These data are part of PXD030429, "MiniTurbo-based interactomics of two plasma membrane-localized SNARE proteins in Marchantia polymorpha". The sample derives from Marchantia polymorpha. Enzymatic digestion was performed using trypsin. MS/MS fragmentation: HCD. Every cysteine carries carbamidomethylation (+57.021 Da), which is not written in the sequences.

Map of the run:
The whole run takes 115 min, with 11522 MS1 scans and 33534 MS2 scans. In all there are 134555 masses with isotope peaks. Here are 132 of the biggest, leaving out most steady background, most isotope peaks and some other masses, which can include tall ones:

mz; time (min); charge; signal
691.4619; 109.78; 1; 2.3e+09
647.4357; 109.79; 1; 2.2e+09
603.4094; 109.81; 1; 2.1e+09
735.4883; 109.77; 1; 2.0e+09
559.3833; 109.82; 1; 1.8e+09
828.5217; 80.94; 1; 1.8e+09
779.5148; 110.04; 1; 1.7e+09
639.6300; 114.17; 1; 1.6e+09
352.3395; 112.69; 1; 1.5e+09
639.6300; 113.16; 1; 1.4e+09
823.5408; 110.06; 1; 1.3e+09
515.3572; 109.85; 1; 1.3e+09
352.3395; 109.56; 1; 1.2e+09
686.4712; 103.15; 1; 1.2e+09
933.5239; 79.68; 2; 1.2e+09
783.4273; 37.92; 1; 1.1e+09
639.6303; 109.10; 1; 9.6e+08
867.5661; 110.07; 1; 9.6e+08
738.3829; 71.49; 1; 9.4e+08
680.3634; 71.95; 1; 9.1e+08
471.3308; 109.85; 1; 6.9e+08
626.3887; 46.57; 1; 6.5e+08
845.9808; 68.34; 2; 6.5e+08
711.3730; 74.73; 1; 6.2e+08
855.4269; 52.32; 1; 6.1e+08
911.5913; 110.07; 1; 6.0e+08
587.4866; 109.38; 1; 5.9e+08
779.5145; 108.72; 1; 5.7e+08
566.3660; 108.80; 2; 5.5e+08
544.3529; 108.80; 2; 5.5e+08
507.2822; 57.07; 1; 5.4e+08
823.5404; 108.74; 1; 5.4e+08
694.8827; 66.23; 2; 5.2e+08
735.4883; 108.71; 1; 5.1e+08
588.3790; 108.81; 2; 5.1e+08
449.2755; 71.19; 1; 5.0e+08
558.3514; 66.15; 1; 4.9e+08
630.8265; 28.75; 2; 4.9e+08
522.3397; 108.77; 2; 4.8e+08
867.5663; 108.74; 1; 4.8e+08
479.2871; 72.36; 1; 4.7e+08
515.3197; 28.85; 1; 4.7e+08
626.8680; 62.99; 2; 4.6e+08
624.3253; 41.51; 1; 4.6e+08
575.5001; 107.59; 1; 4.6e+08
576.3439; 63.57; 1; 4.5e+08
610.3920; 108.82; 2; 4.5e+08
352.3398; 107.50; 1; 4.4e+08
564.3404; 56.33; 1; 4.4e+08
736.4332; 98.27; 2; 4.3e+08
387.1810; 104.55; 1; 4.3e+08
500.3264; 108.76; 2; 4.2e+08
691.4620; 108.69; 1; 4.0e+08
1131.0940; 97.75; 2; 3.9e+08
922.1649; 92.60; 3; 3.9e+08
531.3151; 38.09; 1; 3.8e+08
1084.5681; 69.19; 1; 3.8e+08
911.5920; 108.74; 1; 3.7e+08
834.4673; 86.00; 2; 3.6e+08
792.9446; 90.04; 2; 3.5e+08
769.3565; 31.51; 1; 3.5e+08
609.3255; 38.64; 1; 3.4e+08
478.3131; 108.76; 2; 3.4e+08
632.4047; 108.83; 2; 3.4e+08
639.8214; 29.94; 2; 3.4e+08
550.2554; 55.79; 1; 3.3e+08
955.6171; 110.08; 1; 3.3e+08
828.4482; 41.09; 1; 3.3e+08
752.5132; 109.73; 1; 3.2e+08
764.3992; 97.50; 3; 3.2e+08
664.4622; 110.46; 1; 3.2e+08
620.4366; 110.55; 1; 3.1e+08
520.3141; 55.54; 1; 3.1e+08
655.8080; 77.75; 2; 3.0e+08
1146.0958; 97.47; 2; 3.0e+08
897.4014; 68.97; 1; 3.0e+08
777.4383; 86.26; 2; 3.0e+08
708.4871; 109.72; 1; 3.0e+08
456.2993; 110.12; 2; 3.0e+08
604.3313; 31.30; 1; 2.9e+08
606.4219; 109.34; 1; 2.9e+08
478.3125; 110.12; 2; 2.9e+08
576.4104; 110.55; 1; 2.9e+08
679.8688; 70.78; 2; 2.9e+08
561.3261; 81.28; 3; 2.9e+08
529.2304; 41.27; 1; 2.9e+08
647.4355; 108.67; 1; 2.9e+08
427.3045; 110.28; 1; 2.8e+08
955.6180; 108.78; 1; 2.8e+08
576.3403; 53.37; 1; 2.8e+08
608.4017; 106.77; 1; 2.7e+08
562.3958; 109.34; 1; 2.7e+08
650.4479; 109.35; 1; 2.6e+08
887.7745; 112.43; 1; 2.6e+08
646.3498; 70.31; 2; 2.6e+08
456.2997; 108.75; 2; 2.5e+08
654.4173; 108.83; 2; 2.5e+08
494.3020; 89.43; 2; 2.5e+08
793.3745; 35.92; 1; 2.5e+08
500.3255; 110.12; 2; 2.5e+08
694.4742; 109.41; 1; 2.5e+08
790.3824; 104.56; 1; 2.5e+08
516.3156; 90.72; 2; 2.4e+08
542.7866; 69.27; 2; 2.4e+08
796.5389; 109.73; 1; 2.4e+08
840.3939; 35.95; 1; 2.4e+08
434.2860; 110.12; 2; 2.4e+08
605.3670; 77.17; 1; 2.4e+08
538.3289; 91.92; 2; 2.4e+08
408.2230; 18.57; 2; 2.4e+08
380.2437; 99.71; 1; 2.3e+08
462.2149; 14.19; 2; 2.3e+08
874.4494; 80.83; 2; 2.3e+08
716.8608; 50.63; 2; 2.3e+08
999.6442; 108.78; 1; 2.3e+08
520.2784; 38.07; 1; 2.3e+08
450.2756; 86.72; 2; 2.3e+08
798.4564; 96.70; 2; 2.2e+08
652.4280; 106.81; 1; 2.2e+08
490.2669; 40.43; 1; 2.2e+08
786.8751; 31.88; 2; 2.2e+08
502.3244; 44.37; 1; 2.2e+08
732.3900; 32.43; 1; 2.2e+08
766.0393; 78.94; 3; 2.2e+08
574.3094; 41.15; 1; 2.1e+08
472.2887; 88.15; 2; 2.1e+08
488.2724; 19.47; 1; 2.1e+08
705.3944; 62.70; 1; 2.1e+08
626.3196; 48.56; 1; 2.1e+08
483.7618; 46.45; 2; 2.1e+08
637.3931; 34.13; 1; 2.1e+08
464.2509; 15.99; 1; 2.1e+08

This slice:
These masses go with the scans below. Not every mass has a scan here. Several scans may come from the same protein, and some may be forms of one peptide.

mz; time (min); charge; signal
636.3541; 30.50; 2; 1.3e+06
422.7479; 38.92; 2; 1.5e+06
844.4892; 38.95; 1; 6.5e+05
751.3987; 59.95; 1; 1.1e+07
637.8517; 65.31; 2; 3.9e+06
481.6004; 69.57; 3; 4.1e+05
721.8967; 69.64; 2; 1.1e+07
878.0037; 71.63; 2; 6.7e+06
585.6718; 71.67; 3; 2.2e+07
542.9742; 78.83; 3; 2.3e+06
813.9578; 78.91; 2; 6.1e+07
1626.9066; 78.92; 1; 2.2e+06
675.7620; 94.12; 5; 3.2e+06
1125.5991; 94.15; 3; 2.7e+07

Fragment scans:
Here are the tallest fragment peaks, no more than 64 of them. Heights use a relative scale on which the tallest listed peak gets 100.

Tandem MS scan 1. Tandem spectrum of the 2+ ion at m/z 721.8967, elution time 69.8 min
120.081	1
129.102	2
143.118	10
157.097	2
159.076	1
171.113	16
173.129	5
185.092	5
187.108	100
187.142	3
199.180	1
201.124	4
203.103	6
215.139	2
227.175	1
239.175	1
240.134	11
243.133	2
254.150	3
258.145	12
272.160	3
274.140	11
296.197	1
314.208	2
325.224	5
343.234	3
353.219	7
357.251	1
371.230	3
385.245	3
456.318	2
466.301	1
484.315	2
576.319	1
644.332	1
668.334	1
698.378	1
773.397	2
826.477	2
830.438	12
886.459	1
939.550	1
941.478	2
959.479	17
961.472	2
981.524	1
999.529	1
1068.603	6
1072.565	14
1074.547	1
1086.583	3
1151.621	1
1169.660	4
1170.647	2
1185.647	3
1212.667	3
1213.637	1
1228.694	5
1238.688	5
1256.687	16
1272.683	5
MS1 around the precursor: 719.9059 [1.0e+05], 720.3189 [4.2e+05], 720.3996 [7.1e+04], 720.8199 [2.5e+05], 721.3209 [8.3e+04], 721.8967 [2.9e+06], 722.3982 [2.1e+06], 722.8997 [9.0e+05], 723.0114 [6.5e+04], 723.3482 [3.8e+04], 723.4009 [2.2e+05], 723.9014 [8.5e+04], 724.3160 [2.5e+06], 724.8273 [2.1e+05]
Peak labels:
| m/z | ion |
|---|---|
| 187.11 | y2 |
| 274.14 | y3 |
| 830.44 | y8 |
| 959.48 | y9 |
| 1072.57 | y10 |
| 1185.65 | y11 |
| 1272.68 | y12 |
| 171.11 | b2 |
| 258.15 | b3 |
| 371.23 | b4 |
| 484.32 | b5 |
| 826.48 | b8 |
| 1068.60 | b10 |
| 1169.66 | b11 |
| 1256.69 | b12 |
| 941.48 | y9-18 |
| 240.13 | b3-18 |
| 353.22 | b4-18 |
| 466.30 | b5-18 |
| 143.12 | a2 |
| 343.23 | a4 |
| 456.32 | a5 |
| 1228.69 | a12 |
| 157.10 | int SP-28 |
| 159.08 | int AS |
| 173.13 | int SL-28 |
| 185.09 | int SP |
| 199.18 | int LL-28 |
| 201.12 | int SL |
| 215.14 | int LE-28 |
| 227.18 | int LL |
| 243.13 | int LE |
| 254.15 | int ASL-18 |
| 272.16 | int ASL |
| 296.20 | int SLL-18 |
| 314.21 | int SLL |
| 385.25 | int ASLL |
Best match: VASLLEGRLETSPA (very strong)
Source protein: C-CAP/cofactor C-like domain-containing protein (AXG93_613s1030, A0A176VNS2)

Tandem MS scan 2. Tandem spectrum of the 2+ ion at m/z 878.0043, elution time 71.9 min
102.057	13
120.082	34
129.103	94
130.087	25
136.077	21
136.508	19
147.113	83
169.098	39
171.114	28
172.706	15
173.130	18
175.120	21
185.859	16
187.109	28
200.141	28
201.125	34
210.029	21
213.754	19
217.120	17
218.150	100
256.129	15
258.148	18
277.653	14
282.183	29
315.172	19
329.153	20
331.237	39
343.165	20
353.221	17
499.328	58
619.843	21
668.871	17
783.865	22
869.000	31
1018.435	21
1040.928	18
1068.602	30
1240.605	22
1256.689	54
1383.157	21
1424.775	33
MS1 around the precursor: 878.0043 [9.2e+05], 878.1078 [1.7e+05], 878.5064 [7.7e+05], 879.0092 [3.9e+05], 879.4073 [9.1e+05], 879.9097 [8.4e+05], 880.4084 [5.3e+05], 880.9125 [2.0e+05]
Compared with scan 1, the neutral mass is about 312.22 Da heavier. Recurring here: scan 1's b2, b3, b10 and b12. Shifted by that mass: that scan's y2 to 499.33 (y5 here).
Peak labels:
| m/z | ion |
|---|---|
| 147.11 | y1 |
| 218.15 | y2 |
| 331.24 | y3 |
| 499.33 | y5 |
| 171.11 | b2 |
| 258.15 | b3 |
| 1068.60 | b10 |
| 1256.69 | b12 |
| 1424.78 | b14 |
| 129.10 | y1-18 |
| 130.09 | y1-17 |
| 200.14 | y2-18 |
| 201.13 | y2-17 |
| 353.22 | b4-18 |
| 619.84 | b12-18^2+ |
| 668.87 | b13-17^2+ |
| 869.00 | precursor-18^2+ |
| 169.10 | int PA |
| 256.13 | int SPA |
| 282.18 | int PAL |
| 102.06 | immonium E |
Best match: VASLLEGRLETSPALAK (strong)
Source protein: C-CAP/cofactor C-like domain-containing protein (AXG93_613s1030, A0A176VNS2)

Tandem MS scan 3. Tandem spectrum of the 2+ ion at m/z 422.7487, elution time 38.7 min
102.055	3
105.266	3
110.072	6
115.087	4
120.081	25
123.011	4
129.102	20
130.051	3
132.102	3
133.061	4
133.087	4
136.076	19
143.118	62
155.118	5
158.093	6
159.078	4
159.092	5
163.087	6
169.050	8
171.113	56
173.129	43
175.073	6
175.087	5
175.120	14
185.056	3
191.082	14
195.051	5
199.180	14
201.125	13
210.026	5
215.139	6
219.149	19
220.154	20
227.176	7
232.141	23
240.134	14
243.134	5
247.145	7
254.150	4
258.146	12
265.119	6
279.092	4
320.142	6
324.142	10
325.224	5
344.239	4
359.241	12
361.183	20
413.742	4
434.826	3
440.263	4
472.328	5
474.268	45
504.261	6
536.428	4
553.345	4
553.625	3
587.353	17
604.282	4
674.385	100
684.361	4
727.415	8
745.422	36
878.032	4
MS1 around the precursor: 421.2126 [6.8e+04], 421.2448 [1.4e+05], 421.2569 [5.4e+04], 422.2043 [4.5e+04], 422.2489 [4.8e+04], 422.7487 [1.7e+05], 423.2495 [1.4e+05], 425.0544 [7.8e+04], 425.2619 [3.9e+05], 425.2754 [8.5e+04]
Against scan 1, this peptide measures about 598.30 Da lighter. Recurring here: scan 1's b2 and b3. Shifted by that mass: scan 1's y8 to 232.14 (y2 here), y9 to 361.18 (y3 here), y10 to 474.27 (y4 here), y11 to 587.35 (y5 here), y12 to 674.39 (y6 here).
Peak labels:
| m/z | ion |
|---|---|
| 175.12 | y1 |
| 232.14 | y2 |
| 361.18 | y3 |
| 474.27 | y4 |
| 587.35 | y5 |
| 674.39 | y6 |
| 745.42 | y7 |
| 171.11 | b2 |
| 258.15 | b3 |
| 158.09 | y1-17 |
| 727.42 | y7-18 |
| 240.13 | b3-18 |
| 143.12 | a2 |
| 413.74 | precursor-18^2+ |
| 159.08 | int AS |
| 173.13 | int SL-28 |
| 199.18 | int LL-28 |
| 201.13 | int SL |
| 215.14 | int LE-28 |
| 227.18 | int LL |
| 243.13 | int LE |
| 102.06 | immonium E |
Best match: VASLLEGR (very strong)
Source protein: C-CAP/cofactor C-like domain-containing protein (AXG93_613s1030, A0A176VNS2)

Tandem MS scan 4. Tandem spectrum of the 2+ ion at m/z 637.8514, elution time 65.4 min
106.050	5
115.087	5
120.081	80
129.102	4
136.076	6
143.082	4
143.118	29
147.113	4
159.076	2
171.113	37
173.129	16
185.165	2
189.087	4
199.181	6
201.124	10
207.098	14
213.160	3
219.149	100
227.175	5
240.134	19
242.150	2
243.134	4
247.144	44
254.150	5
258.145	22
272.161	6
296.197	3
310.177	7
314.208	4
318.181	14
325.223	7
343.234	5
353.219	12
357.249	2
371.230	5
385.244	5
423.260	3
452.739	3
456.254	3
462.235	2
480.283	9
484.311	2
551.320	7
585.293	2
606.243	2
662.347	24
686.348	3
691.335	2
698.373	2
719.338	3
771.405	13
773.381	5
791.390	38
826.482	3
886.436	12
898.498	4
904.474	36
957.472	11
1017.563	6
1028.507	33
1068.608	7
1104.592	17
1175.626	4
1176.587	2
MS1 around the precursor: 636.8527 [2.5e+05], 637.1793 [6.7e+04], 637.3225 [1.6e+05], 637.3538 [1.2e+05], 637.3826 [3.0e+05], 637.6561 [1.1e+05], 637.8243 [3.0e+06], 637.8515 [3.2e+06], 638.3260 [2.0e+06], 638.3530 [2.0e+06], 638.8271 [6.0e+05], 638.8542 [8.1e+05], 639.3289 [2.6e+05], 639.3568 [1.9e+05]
Against scan 1, this peptide measures about 168.09 Da lighter. Shared peaks include that scan's b2, b3, b4, b5, b8 and b10. Shifted by that mass: scan 1's y3 to 106.05 (y1 here), y8 to 662.35 (y6 here), y9 to 791.39 (y7 here), y10 to 904.47 (y8 here), y11 to 1017.56 (y9 here).
Peak labels:
| m/z | ion |
|---|---|
| 106.05 | y1 |
| 207.10 | y2 |
| 662.35 | y6 |
| 791.39 | y7 |
| 904.47 | y8 |
| 452.74 | y8^2+ |
| 1017.56 | y9 |
| 1104.59 | y10 |
| 1175.63 | y11 |
| 171.11 | b2 |
| 258.15 | b3 |
| 371.23 | b4 |
| 484.31 | b5 |
| 826.48 | b8 |
| 1068.61 | b10 |
| 189.09 | y2-18 |
| 773.38 | y7-18 |
| 240.13 | b3-18 |
| 353.22 | b4-18 |
| 143.12 | a2 |
| 343.23 | a4 |
| 254.15 | int ASL-18 |
| 272.16 | int ASL |
| 296.20 | int SLL-18 |
| 314.21 | int SLL |
| 385.24 | int ASLL |
| 456.25 | int LEGR |
Best match: VASLLEGRLETS (very strong)
Source protein: C-CAP/cofactor C-like domain-containing protein (AXG93_613s1030, A0A176VNS2)

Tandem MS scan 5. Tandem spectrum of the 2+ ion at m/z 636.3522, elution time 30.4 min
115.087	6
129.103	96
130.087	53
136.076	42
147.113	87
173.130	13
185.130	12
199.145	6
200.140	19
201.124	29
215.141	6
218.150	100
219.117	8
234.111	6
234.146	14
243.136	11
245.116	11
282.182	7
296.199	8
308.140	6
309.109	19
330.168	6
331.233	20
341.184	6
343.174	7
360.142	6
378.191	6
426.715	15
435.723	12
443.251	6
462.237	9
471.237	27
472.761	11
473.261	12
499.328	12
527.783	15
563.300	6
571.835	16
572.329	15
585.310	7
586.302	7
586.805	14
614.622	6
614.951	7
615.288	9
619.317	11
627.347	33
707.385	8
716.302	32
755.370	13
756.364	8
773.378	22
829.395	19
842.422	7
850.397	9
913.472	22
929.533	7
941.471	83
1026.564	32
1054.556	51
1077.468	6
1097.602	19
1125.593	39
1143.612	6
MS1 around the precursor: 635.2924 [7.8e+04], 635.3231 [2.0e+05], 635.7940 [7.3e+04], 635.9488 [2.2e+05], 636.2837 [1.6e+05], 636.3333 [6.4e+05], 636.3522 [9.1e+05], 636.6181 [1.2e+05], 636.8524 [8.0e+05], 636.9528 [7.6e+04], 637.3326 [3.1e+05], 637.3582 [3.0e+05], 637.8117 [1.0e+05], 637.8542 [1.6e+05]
Relative to scan 2, this peptide measures about 483.30 Da lighter. The peaks in common include that scan's y1, y2, y3 and y5. Shifted by that mass: scan 2's b10 to 585.31 (b5 here), b12 to 773.38 (b7 here), b14 to 941.47 (b9 here).
Peak labels:
| m/z | ion |
|---|---|
| 147.11 | y1 |
| 218.15 | y2 |
| 331.23 | y3 |
| 499.33 | y5 |
| 929.53 | y9 |
| 571.84 | y11^2+ |
| 343.17 | b3 |
| 585.31 | b5 |
| 773.38 | b7 |
| 435.72 | b8^2+ |
| 941.47 | b9 |
| 471.24 | b9^2+ |
| 1054.56 | b10 |
| 527.78 | b10^2+ |
| 1125.59 | b11 |
| 563.30 | b11^2+ |
| 129.10 | y1-18 |
| 130.09 | y1-17 |
| 200.14 | y2-18 |
| 201.12 | y2-17 |
| 755.37 | b7-18 |
| 756.36 | b7-17 |
| 378.19 | b7-18^2+ |
| 426.72 | b8-18^2+ |
| 462.24 | b9-18^2+ |
| 913.47 | a9 |
| 1026.56 | a10 |
| 1097.60 | a11 |
| 627.35 | precursor-18^2+ |
| 185.13 | int AL |
| 215.14 | int LE-28 |
| 243.14 | int LE |
| 282.18 | int PAL |
Best match: EGRLETSPALAK (very strong)
Source protein: C-CAP/cofactor C-like domain-containing protein (AXG93_613s1030, A0A176VNS2)

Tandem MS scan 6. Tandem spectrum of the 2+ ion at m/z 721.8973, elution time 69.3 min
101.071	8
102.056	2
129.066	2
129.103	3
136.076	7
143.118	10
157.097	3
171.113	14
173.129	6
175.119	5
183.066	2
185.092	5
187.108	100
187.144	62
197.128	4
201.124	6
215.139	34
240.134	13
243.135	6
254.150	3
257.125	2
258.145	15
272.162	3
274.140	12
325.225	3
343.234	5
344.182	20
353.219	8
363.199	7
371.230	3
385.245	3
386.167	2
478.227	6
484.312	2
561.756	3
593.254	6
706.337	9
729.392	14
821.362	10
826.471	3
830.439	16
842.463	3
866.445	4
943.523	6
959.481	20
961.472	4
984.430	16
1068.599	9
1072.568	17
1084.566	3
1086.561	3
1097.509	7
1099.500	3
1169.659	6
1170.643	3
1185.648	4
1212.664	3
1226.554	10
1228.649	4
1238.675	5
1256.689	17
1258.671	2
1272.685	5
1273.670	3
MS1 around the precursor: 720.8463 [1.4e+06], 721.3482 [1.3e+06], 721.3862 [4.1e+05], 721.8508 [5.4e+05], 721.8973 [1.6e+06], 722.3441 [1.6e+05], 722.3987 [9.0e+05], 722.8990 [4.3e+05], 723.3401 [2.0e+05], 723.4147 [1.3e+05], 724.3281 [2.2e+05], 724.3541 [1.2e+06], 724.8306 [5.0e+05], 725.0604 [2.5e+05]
Same precursor as scan 1. Shared peaks include that scan's b12, y2, y3, y8, y9, y10, y11 and y12.
Peak labels:
| m/z | ion |
|---|---|
| 187.11 | y2 |
| 274.14 | y3 |
| 830.44 | y8 |
| 959.48 | y9 |
| 1072.57 | y10 |
| 1185.65 | y11 |
| 1272.69 | y12 |
| 171.11 | b2 |
| 258.15 | b3 |
| 371.23 | b4 |
| 484.31 | b5 |
| 1068.60 | b10 |
| 1169.66 | b11 |
| 1256.69 | b12 |
| 240.13 | b3-18 |
| 353.22 | b4-18 |
| 1238.68 | b12-18 |
| 143.12 | a2 |
| 343.23 | a4 |
| 157.10 | int SP-28 |
| 173.13 | int SL-28 |
| 185.09 | int SP |
| 201.12 | int SL |
| 215.14 | int LE-28 |
| 243.14 | int LE |
| 254.15 | int ASL-18 |
| 272.16 | int ASL |
| 344.18 | int LET |
| 385.25 | int ASLL |
| 102.06 | immonium E |
Best match: VASLLEGRLETSPA (very strong)
Source protein: C-CAP/cofactor C-like domain-containing protein (AXG93_613s1030, A0A176VNS2)

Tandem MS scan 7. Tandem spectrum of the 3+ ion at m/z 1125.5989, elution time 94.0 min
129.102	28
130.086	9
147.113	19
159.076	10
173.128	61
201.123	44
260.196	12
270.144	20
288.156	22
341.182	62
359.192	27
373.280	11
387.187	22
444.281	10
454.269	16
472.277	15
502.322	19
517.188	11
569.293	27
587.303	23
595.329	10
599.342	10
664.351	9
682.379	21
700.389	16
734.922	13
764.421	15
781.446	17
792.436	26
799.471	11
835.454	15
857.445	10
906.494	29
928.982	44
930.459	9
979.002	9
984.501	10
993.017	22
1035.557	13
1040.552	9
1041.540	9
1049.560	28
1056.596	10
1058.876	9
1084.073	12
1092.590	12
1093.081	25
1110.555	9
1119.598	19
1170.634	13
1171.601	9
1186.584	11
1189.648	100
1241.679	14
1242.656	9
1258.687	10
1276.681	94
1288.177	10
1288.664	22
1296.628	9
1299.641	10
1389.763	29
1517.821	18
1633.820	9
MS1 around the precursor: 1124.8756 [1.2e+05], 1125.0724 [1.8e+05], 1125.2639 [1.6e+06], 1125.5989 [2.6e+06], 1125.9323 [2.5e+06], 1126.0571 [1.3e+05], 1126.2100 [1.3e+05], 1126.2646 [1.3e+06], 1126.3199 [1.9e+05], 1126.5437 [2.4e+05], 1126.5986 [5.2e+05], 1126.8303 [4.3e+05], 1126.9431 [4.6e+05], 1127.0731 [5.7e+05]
Peak labels:
| m/z | ion |
|---|---|
| 147.11 | y1 |
| 260.20 | y2 |
| 373.28 | y3 |
| 502.32 | y4 |
| 764.42 | y6 |
| 835.45 | y7 |
| 906.49 | y8 |
| 1092.59 | y10 |
| 1189.65 | y11 |
| 595.33 | y11^2+ |
| 1276.68 | y12 |
| 1389.76 | y13 |
| 1517.82 | y15 |
| 1288.18 | y25^2+ |
| 201.12 | b2 |
| 288.16 | b3 |
| 359.19 | b4 |
| 472.28 | b5 |
| 587.30 | b6 |
| 700.39 | b7 |
| 1056.60 | b10 |
| 1170.63 | b11 |
| 1241.68 | b12 |
| 734.92 | b14^2+ |
| 792.44 | b15^2+ |
| 928.98 | b18^2+ |
| 993.02 | b20^2+ |
| 1049.56 | b21^2+ |
| 1093.08 | b22^2+ |
| 129.10 | y1-18 |
| 130.09 | y1-17 |
| 599.34 | y5-18 |
| 270.14 | b3-18 |
| 341.18 | b4-18 |
| 454.27 | b5-18 |
| 569.29 | b6-18 |
| 682.38 | b7-18 |
| 781.45 | b8-18 |
| 984.50 | b20-17^2+ |
| 1040.55 | b21-18^2+ |
| 1084.07 | b22-18^2+ |
| 173.13 | a2 |
| 444.28 | a5 |
| 1119.60 | precursor-17^3+ |
| 159.08 | int SA |
| 387.19 | int SALD |
Best match: SISALDLVKENAKVDSADGAISPSVAAFDELLK as its M+1 isotope (very strong)
Source protein: C-CAP/cofactor C-like domain-containing protein (AXG93_613s1030, A0A176VNS2)

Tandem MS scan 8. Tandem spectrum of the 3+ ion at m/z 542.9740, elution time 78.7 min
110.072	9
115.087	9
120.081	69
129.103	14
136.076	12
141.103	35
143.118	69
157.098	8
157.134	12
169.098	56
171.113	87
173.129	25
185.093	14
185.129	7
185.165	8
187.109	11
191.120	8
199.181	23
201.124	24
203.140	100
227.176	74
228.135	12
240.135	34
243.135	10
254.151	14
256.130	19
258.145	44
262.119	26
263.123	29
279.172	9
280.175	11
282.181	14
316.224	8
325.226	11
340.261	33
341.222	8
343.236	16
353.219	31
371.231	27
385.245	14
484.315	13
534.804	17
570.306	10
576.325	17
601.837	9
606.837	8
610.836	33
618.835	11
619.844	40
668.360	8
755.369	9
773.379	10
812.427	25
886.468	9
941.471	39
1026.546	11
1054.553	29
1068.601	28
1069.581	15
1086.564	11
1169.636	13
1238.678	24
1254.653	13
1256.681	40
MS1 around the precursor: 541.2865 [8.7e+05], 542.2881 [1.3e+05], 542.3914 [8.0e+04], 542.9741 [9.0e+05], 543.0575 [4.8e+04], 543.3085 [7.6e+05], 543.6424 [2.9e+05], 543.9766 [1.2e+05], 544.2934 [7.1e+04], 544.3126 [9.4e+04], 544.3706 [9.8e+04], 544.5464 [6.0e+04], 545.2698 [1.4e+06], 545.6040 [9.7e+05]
Relative to scan 2, the neutral mass is about 128.09 Da lighter. The peaks in common include that scan's b2, b3, b10 and b12. Shifted by that mass: that scan's y3 to 203.14 (y2 here).
Peak labels:
| m/z | ion |
|---|---|
| 203.14 | y2 |
| 171.11 | b2 |
| 258.15 | b3 |
| 371.23 | b4 |
| 484.32 | b5 |
| 1068.60 | b10 |
| 534.80 | b10^2+ |
| 1169.64 | b11 |
| 1256.68 | b12 |
| 185.13 | y2-18 |
| 240.14 | b3-18 |
| 353.22 | b4-18 |
| 576.33 | b11-18^2+ |
| 1238.68 | b12-18 |
| 619.84 | b12-18^2+ |
| 668.36 | b13-18^2+ |
| 143.12 | a2 |
| 343.24 | a4 |
| 256.13 | int SPA |
| 282.18 | int PAL |
| 385.25 | int ASLL |
Best match: VASLLEGRLETSPALA (very strong)
Source protein: C-CAP/cofactor C-like domain-containing protein (AXG93_613s1030, A0A176VNS2)

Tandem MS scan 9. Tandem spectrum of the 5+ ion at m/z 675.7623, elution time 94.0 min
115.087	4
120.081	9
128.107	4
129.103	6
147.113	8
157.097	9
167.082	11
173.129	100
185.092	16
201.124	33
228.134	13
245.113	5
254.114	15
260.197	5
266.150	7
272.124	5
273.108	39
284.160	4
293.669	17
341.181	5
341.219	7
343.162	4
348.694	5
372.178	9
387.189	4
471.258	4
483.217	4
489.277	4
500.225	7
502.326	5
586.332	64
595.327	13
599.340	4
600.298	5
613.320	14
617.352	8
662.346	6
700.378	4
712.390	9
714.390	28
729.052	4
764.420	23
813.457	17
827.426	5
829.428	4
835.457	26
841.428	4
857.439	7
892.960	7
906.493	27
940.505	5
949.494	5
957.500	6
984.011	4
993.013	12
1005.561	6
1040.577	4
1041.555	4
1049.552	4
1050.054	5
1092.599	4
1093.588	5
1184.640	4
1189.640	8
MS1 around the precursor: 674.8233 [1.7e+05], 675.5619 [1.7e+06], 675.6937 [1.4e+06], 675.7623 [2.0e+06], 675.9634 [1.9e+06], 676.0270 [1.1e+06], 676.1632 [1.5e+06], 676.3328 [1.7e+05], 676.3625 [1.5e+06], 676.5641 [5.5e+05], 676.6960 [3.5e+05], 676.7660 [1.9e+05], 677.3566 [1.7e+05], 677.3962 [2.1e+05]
Peak labels:
| m/z | ion |
|---|---|
| 147.11 | y1 |
| 260.20 | y2 |
| 502.33 | y4 |
| 617.35 | y5 |
| 764.42 | y6 |
| 835.46 | y7 |
| 906.49 | y8 |
| 1005.56 | y9 |
| 1092.60 | y10 |
| 1189.64 | y11 |
| 595.33 | y11^2+ |
| 201.12 | b2 |
| 957.50 | b19^2+ |
| 993.01 | b20^2+ |
| 662.35 | b20^3+ |
| 1049.55 | b21^2+ |
| 729.05 | b22^3+ |
| 129.10 | y1-18 |
| 599.34 | y5-18 |
| 341.18 | b4-18 |
| 984.01 | b20-18^2+ |
| 173.13 | a2 |
| 157.10 | int SP-28 |
| 167.08 | int SP-18 |
| 185.09 | int SP |
| 254.11 | int SPS-18 |
| 266.15 | int PSV-18 |
| 272.12 | int SPS |
| 284.16 | int PSV |
| 387.19 | int SALD |
| 471.26 | int VKEN |
| 120.08 | immonium F |
| 1050.05 | b21^2+ M+1 |
Best match: SISALDLVKENAKVDSADGAISPSVAAFDELLK as its M+1 isotope (strong)
Source protein: C-CAP/cofactor C-like domain-containing protein (AXG93_613s1030, A0A176VNS2)

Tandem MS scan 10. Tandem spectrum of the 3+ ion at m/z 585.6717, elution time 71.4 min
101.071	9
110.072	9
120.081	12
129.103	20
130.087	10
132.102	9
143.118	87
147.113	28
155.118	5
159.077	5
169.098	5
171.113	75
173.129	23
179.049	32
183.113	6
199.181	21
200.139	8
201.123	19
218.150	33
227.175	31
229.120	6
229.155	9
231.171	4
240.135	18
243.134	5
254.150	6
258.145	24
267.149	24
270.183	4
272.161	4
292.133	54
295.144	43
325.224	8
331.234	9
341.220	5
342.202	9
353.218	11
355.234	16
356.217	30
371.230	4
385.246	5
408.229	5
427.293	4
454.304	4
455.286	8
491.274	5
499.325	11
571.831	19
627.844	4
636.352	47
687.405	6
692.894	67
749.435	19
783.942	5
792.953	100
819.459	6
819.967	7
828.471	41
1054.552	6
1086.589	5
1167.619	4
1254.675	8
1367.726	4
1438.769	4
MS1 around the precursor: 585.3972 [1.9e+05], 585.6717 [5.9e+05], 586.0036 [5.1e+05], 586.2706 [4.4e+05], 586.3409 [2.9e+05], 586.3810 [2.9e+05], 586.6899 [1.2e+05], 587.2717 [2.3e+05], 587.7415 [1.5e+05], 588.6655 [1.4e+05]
Same neutral mass as scan 2, in a different charge state and at about the same time. Recurring here: that scan's b2, b3, y1, y2, y3 and y5.
Peak labels:
| m/z | ion |
|---|---|
| 147.11 | y1 |
| 218.15 | y2 |
| 331.23 | y3 |
| 499.33 | y5 |
| 687.41 | y7 |
| 571.83 | y11^2+ |
| 636.35 | y12^2+ |
| 692.89 | y13^2+ |
| 749.44 | y14^2+ |
| 792.95 | y15^2+ |
| 828.47 | y16^2+ |
| 171.11 | b2 |
| 258.15 | b3 |
| 371.23 | b4 |
| 129.10 | y1-18 |
| 130.09 | y1-17 |
| 200.14 | y2-18 |
| 201.12 | y2-17 |
| 385.25 | y4-17 |
| 1254.68 | y12-17 |
| 627.84 | y12-17^2+ |
| 783.94 | y15-18^2+ |
| 819.46 | y16-18^2+ |
| 240.14 | b3-18 |
| 353.22 | b4-18 |
| 143.12 | a2 |
| 159.08 | int AS |
| 169.10 | int PA |
| 199.18 | int LL-28 |
| 227.18 | int LL |
| 243.13 | int LE |
| 254.15 | int ASL-18 |
| 272.16 | int ASL |
| 356.22 | int LLE |
| 819.97 | y16-18^2+ M+1 |
Best match: VASLLEGRLETSPALAK (very strong)
Source protein: C-CAP/cofactor C-like domain-containing protein (AXG93_613s1030, A0A176VNS2)

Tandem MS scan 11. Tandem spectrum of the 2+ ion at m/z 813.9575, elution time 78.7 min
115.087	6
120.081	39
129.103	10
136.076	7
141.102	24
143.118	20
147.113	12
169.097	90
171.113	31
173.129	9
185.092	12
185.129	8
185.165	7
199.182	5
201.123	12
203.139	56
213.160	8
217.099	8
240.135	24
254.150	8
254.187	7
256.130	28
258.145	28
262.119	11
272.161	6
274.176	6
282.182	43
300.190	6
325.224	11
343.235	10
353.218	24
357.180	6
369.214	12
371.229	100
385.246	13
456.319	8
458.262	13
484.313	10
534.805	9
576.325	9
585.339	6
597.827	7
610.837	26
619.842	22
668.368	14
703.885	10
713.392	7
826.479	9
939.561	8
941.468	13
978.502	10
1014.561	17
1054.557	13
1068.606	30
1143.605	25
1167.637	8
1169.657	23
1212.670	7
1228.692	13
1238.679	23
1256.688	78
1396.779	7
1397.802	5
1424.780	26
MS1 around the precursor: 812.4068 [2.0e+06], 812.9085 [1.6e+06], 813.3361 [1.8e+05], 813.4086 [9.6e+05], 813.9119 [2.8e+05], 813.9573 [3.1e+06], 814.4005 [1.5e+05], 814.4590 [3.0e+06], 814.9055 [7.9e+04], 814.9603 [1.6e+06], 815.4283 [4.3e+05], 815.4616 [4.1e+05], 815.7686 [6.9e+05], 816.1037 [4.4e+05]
Same neutral mass as scan 8, in a different charge state and at about the same time. Recurring here: scan 8's b3, b4, b5, b10, b10^2+, b11, b12 and y2.
Peak labels:
| m/z | ion |
|---|---|
| 203.14 | y2 |
| 274.18 | y3 |
| 458.26 | y5 |
| 1014.56 | y10 |
| 1143.61 | y11 |
| 171.11 | b2 |
| 258.15 | b3 |
| 371.23 | b4 |
| 484.31 | b5 |
| 826.48 | b8 |
| 939.56 | b9 |
| 1068.61 | b10 |
| 534.81 | b10^2+ |
| 1169.66 | b11 |
| 1256.69 | b12 |
| 1424.78 | b14 |
| 185.13 | y2-18 |
| 240.14 | b3-18 |
| 353.22 | b4-18 |
| 576.33 | b11-18^2+ |
| 1238.68 | b12-18 |
| 619.84 | b12-18^2+ |
| 668.37 | b13-18^2+ |
| 703.89 | b14-18^2+ |
| 143.12 | a2 |
| 343.24 | a4 |
| 456.32 | a5 |
| 1228.69 | a12 |
| 1396.78 | a14 |
| 141.10 | int PA-28 |
| 169.10 | int PA |
| 173.13 | int SL-28 |
| 185.09 | int SP |
| 201.12 | int SL |
| 254.15 | int ASL-18 |
| 256.13 | int SPA |
| 272.16 | int ASL |
| 282.18 | int PAL |
| 357.18 | int TSPA |
| 369.21 | int SPAL |
| 385.25 | int ASLL |
Best match: VASLLEGRLETSPALA (very strong)
Source protein: C-CAP/cofactor C-like domain-containing protein (AXG93_613s1030, A0A176VNS2)

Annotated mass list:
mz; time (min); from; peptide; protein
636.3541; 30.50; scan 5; EGRLETSPALAK; C-CAP/cofactor C-like domain-containing protein (A0A176VNS2)
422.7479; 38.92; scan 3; VASLLEGR; C-CAP/cofactor C-like domain-containing protein (A0A176VNS2)
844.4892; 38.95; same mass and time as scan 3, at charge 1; VASLLEGR; C-CAP/cofactor C-like domain-containing protein (A0A176VNS2)
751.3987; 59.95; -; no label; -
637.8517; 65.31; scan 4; VASLLEGRLETS; C-CAP/cofactor C-like domain-containing protein (A0A176VNS2)
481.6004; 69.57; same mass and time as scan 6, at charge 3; VASLLEGRLETSPA; C-CAP/cofactor C-like domain-containing protein (A0A176VNS2)
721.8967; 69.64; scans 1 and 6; VASLLEGRLETSPA; C-CAP/cofactor C-like domain-containing protein (A0A176VNS2)
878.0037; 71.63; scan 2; VASLLEGRLETSPALAK; C-CAP/cofactor C-like domain-containing protein (A0A176VNS2)
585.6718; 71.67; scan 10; VASLLEGRLETSPALAK; C-CAP/cofactor C-like domain-containing protein (A0A176VNS2)
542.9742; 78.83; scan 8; VASLLEGRLETSPALA; C-CAP/cofactor C-like domain-containing protein (A0A176VNS2)
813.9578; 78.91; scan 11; VASLLEGRLETSPALA; C-CAP/cofactor C-like domain-containing protein (A0A176VNS2)
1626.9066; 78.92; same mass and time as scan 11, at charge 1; VASLLEGRLETSPALA; C-CAP/cofactor C-like domain-containing protein (A0A176VNS2)
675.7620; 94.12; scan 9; SISALDLVKENAKVDSADGAISPSVAAFDELLK as its M+1 isotope; C-CAP/cofactor C-like domain-containing protein (A0A176VNS2)
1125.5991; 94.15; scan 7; SISALDLVKENAKVDSADGAISPSVAAFDELLK as its M+1 isotope; C-CAP/cofactor C-like domain-containing protein (A0A176VNS2)

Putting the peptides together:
- Scans 1, 2, 3, 4, 5, 6, 7, 8, 9, 10 and 11: 7 peptides of C-CAP/cofactor C-like domain-containing protein (AXG93_613s1030, A0A176VNS2). These scans cover residues 17-33 and 41-73 of its 520 residues.